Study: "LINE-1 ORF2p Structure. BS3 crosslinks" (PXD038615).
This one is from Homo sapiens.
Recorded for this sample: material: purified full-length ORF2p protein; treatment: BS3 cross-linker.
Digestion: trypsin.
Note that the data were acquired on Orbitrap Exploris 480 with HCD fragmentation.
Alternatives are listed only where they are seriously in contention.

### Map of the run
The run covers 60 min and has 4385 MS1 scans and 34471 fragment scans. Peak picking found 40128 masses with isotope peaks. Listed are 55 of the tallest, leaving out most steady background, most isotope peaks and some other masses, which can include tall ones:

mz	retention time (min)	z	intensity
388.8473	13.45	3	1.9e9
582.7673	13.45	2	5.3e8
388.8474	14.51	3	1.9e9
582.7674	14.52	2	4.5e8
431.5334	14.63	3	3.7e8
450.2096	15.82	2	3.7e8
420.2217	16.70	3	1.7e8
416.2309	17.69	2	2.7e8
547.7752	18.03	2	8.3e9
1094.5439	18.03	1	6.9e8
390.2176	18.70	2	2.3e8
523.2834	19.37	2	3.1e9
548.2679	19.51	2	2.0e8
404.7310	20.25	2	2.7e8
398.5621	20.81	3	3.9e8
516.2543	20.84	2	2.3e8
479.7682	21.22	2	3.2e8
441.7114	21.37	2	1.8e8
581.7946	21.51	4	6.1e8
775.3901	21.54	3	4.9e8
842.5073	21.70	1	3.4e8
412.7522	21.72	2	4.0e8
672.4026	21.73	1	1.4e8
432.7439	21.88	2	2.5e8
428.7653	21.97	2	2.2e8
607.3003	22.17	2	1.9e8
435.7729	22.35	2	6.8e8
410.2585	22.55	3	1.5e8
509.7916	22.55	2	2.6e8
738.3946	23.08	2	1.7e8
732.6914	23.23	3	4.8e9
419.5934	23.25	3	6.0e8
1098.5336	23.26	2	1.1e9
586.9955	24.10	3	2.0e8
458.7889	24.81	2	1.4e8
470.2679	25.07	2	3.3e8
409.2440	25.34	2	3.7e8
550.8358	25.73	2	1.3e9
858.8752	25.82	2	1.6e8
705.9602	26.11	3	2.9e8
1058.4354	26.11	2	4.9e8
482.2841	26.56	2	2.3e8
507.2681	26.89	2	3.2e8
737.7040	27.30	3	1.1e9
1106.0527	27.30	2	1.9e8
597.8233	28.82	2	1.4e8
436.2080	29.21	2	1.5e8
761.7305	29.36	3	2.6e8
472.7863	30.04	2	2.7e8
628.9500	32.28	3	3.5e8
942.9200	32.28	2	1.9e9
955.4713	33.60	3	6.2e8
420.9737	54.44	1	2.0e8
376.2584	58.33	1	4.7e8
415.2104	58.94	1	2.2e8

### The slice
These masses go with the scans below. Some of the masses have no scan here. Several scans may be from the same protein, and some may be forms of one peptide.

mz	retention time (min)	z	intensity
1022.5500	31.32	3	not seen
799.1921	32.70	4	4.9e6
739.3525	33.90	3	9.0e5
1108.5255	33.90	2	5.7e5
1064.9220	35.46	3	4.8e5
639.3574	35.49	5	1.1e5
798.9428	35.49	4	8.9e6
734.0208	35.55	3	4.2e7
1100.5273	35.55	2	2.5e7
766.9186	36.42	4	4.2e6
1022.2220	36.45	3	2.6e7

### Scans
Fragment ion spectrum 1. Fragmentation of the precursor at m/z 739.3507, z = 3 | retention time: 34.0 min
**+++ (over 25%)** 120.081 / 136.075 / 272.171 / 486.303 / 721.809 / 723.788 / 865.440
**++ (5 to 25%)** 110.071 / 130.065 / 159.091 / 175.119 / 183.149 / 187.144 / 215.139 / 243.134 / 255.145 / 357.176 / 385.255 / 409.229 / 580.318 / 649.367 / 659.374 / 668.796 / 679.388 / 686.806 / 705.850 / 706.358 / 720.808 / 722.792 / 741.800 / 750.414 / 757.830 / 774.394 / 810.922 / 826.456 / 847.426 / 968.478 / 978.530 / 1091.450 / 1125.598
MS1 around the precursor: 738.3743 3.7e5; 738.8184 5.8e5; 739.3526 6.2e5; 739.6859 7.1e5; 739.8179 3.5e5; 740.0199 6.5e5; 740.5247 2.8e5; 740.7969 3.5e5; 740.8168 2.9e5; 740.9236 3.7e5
Top candidate: LENLEEM(+15.99)DTFLDTYTLPR (confident, 99%)
From: LINE-1 retrotransposable element ORF2 protein (O00370)
Marked peaks:
120.081  F immonium
136.075  Y immonium
175.119  y1
215.139  a2
243.134  b2
255.145  y2-NH3
272.171  y2
357.176  b3
385.255  y3
486.303  y4
649.367  y5
750.414  y6
847.426  y7-H2O
865.440  y7
978.530  y8
1091.450  b9
1125.598  y9

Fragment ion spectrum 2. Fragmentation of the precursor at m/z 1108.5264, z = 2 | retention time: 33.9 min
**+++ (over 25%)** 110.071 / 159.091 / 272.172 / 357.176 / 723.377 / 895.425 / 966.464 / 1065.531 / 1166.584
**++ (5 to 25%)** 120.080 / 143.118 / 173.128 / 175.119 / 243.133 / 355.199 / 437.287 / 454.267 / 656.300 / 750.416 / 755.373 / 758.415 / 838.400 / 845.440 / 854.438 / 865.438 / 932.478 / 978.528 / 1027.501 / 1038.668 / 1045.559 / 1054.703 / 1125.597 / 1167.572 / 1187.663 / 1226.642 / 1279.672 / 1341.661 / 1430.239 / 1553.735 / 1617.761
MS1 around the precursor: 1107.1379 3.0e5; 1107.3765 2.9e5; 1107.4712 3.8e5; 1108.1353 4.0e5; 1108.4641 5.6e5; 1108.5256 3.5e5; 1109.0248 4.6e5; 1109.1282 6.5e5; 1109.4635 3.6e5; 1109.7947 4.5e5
Same neutral mass as scan 1, in a different charge state and at about the same time. Shared peaks include scan 1's b2, b3, y1, y2, y6, y7, y8 and y9.
Top candidate: LENLEEM(+15.99)DTFLDTYTLPR (confident, 99%)
From: LINE-1 retrotransposable element ORF2 protein (O00370)
Marked peaks:
120.080  F immonium
175.119  y1
243.133  b2
272.172  y2
357.176  b3
750.416  y6
865.438  y7
978.528  y8
1125.597  y9
1226.642  y10
1341.661  y11
1617.761  y13

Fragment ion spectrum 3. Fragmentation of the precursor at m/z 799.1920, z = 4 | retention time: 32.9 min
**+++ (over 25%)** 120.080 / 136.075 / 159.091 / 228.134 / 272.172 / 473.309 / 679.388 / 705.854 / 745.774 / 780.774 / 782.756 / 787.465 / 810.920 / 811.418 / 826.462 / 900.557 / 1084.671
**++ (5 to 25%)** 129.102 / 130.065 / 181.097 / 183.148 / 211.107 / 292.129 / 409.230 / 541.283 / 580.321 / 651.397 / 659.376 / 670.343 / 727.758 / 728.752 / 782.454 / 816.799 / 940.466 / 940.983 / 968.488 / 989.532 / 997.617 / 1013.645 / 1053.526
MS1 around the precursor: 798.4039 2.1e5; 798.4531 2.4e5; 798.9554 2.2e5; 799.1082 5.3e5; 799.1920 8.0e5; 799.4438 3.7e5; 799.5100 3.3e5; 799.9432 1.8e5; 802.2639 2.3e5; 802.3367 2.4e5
Top candidate: LNQEEVESLNRPITGSEIVAIINSLPTKK as its M+1 isotope (possible, 60%)
From: LINE-1 retrotransposable element ORF2 protein (O00370), if the peptide is right
Marked peaks:
129.102  y1-H2O
211.107  b2-NH3
228.134  b2
473.309  y4
787.465  y7
900.557  y8
940.466  b17-NH3^2
1013.645  y9
1084.671  y10

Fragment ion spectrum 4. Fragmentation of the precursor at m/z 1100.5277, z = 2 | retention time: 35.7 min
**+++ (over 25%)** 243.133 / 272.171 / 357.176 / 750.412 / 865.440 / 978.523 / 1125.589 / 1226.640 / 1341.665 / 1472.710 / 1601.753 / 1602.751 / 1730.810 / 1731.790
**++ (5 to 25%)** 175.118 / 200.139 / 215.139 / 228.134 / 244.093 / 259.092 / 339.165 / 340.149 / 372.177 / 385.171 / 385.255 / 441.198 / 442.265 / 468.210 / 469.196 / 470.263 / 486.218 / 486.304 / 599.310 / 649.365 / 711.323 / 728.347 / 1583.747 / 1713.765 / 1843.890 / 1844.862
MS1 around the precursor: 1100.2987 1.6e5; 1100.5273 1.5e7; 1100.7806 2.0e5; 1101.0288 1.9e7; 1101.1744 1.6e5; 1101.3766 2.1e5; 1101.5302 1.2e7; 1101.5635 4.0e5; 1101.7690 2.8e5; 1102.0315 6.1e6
Compared with scan 1, the neutral mass is about 15.99 Da lighter. The peaks in common include scan 1's y2, y3, y4, y5, y6, y7, y8 and y9.
Top candidate: LENLEEMDTFLDTYTLPR (confident, 99%)
From: LINE-1 retrotransposable element ORF2 protein (O00370)
Marked peaks:
175.118  y1
200.139  internal NL-CO
215.139  a2
228.134  internal NL
243.133  b2
244.093  internal EN
259.092  internal EE
272.171  y2
339.165  b3-H2O
340.149  b3-NH3
357.176  b3
372.177  internal LEE
385.255  y3
442.265  a4
470.263  b4
486.218  internal ENLE
486.304  y4
599.310  b5
649.365  y5
711.323  b6-NH3
728.347  b6
750.412  y6
865.440  y7
978.523  y8
1125.589  y9
1226.640  y10
1341.665  y11
1472.710  y12
1583.747  y13-H2O
1601.753  y13
1602.751  y13 isotope
1713.765  y14-NH3
1730.810  y14
1843.890  y15

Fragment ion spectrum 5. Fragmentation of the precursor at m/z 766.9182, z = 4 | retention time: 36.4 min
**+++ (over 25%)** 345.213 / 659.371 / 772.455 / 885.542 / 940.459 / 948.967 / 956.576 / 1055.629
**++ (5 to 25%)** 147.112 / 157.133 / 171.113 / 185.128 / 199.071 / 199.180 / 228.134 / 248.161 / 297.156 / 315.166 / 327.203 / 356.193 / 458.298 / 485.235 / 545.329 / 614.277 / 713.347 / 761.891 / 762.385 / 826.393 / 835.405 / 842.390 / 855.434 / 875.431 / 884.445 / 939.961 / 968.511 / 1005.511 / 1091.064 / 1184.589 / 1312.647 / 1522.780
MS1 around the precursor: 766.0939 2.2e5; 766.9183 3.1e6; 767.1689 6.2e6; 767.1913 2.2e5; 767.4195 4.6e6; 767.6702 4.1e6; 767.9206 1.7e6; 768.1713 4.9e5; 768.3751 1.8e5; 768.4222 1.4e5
Top candidate: LNQEEVESLNRPITGSEIVAIINSLPTK (confident, 99%)
From: LINE-1 retrotransposable element ORF2 protein (O00370)
Marked peaks:
147.112  y1
157.133  internal AI-CO
171.113  internal VA
185.128  internal AI
228.134  b2
248.161  y2
297.156  internal SLN-H2O
315.166  internal SLN
327.203  y3-H2O
345.213  y3
356.193  b3
458.298  y4
485.235  b4
545.329  y5
614.277  b5
659.371  y6
713.347  b6
761.891  b13^2
772.455  y7
842.390  b7
875.431  b16-H2O^2
884.445  b16^2
885.542  y8
939.961  b17-H2O^2
940.459  b17-NH3^2
948.967  b17^2
956.576  y9
1005.511  b18^2
1312.647  b11
1522.780  b13

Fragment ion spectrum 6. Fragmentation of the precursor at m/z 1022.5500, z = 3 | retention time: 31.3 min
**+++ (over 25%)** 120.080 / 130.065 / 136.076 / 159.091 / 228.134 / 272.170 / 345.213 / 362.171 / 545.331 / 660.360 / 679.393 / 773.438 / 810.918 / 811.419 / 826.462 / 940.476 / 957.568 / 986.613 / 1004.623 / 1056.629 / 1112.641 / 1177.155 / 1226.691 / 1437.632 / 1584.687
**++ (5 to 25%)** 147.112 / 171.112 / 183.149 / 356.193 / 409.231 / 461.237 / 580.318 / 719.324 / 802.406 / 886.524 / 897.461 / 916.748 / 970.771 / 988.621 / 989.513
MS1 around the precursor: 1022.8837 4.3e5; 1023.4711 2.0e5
Relative to scan 5, the neutral mass is about 0.98 Da heavier. Shared peaks include scan 5's b2, b3, y1, y3 and y5. Shifted by that mass: scan 5's y6 to 660.360, y7 to 773.438, y8 to 886.524, y9 to 957.568.
Top candidate: LNQEEVESLNRPITGSEIVAIIN(+0.98)SLPTK (probable, 90%)
From: LINE-1 retrotransposable element ORF2 protein (O00370)
Marked peaks:
147.112  y1
228.134  b2
345.213  y3
356.193  b3
545.331  y5
660.360  y6
773.438  y7
886.524  y8
957.568  y9
1056.629  y10
1112.641  y21^2
1177.155  y22^2
1226.691  y23^2

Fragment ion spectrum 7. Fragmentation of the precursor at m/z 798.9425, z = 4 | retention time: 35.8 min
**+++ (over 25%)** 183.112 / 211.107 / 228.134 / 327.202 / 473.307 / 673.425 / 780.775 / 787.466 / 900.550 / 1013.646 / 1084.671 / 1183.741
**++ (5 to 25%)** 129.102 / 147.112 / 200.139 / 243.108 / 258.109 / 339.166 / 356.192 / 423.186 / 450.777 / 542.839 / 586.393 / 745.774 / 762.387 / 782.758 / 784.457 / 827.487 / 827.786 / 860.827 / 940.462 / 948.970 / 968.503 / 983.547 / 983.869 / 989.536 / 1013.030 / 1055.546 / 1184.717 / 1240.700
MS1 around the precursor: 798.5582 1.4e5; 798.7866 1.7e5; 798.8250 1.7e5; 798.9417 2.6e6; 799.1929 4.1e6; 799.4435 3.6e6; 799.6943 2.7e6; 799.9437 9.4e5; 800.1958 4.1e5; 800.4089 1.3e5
Against scan 5, this peptide measures about 128.10 Da heavier. Recurring here: that scan's b2, b3, b17^2 and y1. Shifted by that mass: scan 5's y3 to 473.307 (y4 here), y4 to 586.393 (y5 here), y5 to 673.425 (y6 here), y6 to 787.466 (y7 here), y7 to 900.550 (y8 here).
Top candidate: LNQEEVESLNRPITGSEIVAIINSLPTKK (confident, 99%)
From: LINE-1 retrotransposable element ORF2 protein (O00370)
Marked peaks:
129.102  y1-H2O
147.112  y1
200.139  a2
211.107  b2-NH3
228.134  b2
243.108  internal NQ
258.109  internal QE
327.202  internal PTK
339.166  b3-NH3
356.192  b3
450.777  y8^2
473.307  y4
542.839  y10^2
586.393  y5
673.425  y6
784.457  y22^3
787.466  y7
900.550  y8
940.462  b17-NH3^2
948.970  b17^2
1084.671  y10
1183.741  y11
1240.700  y23^2

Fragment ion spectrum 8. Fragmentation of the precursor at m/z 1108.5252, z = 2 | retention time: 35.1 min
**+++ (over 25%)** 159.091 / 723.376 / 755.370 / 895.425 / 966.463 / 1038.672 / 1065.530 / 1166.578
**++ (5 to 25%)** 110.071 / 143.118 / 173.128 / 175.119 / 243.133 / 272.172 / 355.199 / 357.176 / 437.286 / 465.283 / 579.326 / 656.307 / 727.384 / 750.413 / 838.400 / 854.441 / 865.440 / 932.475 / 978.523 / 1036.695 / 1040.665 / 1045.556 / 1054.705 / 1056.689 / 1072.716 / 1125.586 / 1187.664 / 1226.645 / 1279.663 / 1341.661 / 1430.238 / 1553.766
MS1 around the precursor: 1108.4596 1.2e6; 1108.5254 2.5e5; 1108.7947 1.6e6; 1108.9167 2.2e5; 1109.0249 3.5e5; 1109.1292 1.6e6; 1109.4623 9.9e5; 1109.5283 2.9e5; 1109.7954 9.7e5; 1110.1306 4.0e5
The same precursor as scan 2. Shared peaks include that scan's y1, y2, y6, y7, y8, y9, y10 and y11.
Top candidate: LENLEEM(+15.99)DTFLDTYTLPR (confident, 99%)
From: LINE-1 retrotransposable element ORF2 protein (O00370)
Marked peaks:
175.119  y1
243.133  b2
272.172  y2
357.176  b3
750.413  y6
865.440  y7
978.523  y8
1125.586  y9
1226.645  y10
1341.661  y11

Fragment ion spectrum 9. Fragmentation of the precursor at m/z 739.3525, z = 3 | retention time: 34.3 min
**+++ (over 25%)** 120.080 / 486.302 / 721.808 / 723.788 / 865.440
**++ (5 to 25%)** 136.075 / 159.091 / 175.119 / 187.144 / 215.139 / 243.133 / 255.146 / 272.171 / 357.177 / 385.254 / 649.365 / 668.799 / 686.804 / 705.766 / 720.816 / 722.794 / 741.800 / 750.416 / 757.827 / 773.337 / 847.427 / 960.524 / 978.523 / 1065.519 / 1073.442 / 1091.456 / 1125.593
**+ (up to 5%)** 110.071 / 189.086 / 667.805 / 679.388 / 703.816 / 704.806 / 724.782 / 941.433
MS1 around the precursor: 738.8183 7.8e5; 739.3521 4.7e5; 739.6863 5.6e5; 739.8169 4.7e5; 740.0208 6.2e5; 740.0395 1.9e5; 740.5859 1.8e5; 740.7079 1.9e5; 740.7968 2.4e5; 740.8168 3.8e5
Same neutral mass as scan 8, in a different charge state. Recurring here: scan 8's b2, b3, y1, y2, y6, y7, y8 and y9.
Top candidate: LENLEEM(+15.99)DTFLDTYTLPR (confident, 99%)
From: LINE-1 retrotransposable element ORF2 protein (O00370)
Marked peaks:
120.080  F immonium
136.075  Y immonium
175.119  y1
215.139  a2
243.133  b2
255.146  y2-NH3
272.171  y2
357.177  b3
385.254  y3
486.302  y4
649.365  y5
750.416  y6
847.427  y7-H2O
865.440  y7
978.523  y8
1073.442  b9-H2O
1091.456  b9
1125.593  y9

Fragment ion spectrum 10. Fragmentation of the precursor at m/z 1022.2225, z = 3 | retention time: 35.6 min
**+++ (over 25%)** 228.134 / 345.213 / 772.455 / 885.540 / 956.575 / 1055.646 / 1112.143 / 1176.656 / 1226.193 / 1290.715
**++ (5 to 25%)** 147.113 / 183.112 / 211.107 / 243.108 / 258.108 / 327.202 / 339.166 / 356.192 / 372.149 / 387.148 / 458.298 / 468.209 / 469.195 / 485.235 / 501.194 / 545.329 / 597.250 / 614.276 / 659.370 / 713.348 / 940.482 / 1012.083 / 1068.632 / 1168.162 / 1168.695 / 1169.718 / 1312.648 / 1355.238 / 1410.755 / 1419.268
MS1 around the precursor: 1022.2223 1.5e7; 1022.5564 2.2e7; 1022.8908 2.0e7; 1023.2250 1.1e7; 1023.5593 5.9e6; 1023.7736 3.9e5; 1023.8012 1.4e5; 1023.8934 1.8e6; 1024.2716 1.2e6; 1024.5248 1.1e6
Same neutral mass as scan 5, at another charge. Shared peaks include scan 5's y1, y3, y4, y5, y6, y7, y8 and y9.
Top candidate: LNQEEVESLNRPITGSEIVAIINSLPTK (confident, 99%)
From: LINE-1 retrotransposable element ORF2 protein (O00370)
Marked peaks:
147.113  y1
211.107  b2-NH3
228.134  b2
243.108  internal NQ
258.108  internal QE
327.202  y3-H2O
339.166  b3-NH3
345.213  y3
356.192  b3
372.149  internal NQE
387.148  internal QEE
458.298  y4
468.209  b4-NH3
485.235  b4
501.194  internal NQEE
545.329  y5
597.250  b5-NH3
614.276  b5
659.370  y6
713.348  b6
772.455  y7
885.540  y8
956.575  y9
1012.083  y19^2
1055.646  y10
1112.143  y21^2
1176.656  y22^2
1226.193  y23^2
1290.715  y24^2
1312.648  b11
1355.238  y25^2
1410.755  y26-NH3^2
1419.268  y26^2

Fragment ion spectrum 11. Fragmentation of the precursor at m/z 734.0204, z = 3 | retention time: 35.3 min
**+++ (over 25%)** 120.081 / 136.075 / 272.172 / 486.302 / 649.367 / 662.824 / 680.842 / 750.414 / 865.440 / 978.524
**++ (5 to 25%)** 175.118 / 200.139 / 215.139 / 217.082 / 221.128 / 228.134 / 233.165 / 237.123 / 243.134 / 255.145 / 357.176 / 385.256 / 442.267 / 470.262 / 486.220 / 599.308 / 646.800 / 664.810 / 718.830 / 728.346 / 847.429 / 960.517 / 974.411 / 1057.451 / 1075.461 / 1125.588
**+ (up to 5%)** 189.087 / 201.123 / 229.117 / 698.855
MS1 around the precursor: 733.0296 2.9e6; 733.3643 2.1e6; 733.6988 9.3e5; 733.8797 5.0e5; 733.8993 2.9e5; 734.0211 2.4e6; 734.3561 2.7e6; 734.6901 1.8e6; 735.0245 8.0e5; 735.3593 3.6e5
Same neutral mass as scan 4, in a different charge state and at about the same time. Shared peaks include that scan's y2, y3, y4, y5, y6, y7, y8 and y9.
Top candidate: LENLEEMDTFLDTYTLPR (confident, 99%)
From: LINE-1 retrotransposable element ORF2 protein (O00370)
Marked peaks:
120.081  F immonium
136.075  Y immonium
175.118  y1
189.087  internal DT-CO
200.139  internal NL-CO
201.123  internal LD-CO
215.139  a2
217.082  internal DT
228.134  internal NL
229.117  internal LD
243.134  b2
255.145  y2-NH3
272.172  y2
357.176  b3
385.256  y3
442.267  a4
470.262  b4
486.220  internal ENLE
486.302  y4
599.308  b5
649.367  y5
662.824  y11-NH3^2
728.346  b6
750.414  y6
847.429  y7-H2O
865.440  y7
960.517  y8-H2O
974.411  b8
978.524  y8
1057.451  b9-H2O
1075.461  b9
1125.588  y9

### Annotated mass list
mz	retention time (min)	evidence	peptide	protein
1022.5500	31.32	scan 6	LNQEEVESLNRPITGSEIVAIIN(+0.98)SLPTK	LINE-1 retrotransposable element ORF2 protein (O00370)
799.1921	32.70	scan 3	LNQEEVESLNRPITGSEIVAIINSLPTKK as its M+1 isotope (uncertain)	LINE-1 retrotransposable element ORF2 protein (O00370), if the peptide is right
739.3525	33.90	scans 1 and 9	LENLEEM(+15.99)DTFLDTYTLPR	LINE-1 retrotransposable element ORF2 protein (O00370)
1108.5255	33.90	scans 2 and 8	LENLEEM(+15.99)DTFLDTYTLPR	LINE-1 retrotransposable element ORF2 protein (O00370)
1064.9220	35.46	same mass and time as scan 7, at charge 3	LNQEEVESLNRPITGSEIVAIINSLPTKK	LINE-1 retrotransposable element ORF2 protein (O00370)
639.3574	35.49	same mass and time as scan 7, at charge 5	LNQEEVESLNRPITGSEIVAIINSLPTKK	LINE-1 retrotransposable element ORF2 protein (O00370)
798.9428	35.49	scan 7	LNQEEVESLNRPITGSEIVAIINSLPTKK	LINE-1 retrotransposable element ORF2 protein (O00370)
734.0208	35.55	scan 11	LENLEEMDTFLDTYTLPR	LINE-1 retrotransposable element ORF2 protein (O00370)
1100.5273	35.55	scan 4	LENLEEMDTFLDTYTLPR	LINE-1 retrotransposable element ORF2 protein (O00370)
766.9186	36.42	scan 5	LNQEEVESLNRPITGSEIVAIINSLPTK	LINE-1 retrotransposable element ORF2 protein (O00370)
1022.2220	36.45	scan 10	LNQEEVESLNRPITGSEIVAIINSLPTK	LINE-1 retrotransposable element ORF2 protein (O00370)

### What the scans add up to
- Scans 1, 2, 4, 5, 6, 7, 8, 9, 10 and 11: 3 peptides of LINE-1 retrotransposable element ORF2 protein (O00370). These scans cover residues 423-469 of its 1275 residues. Scan 3 may belong here too.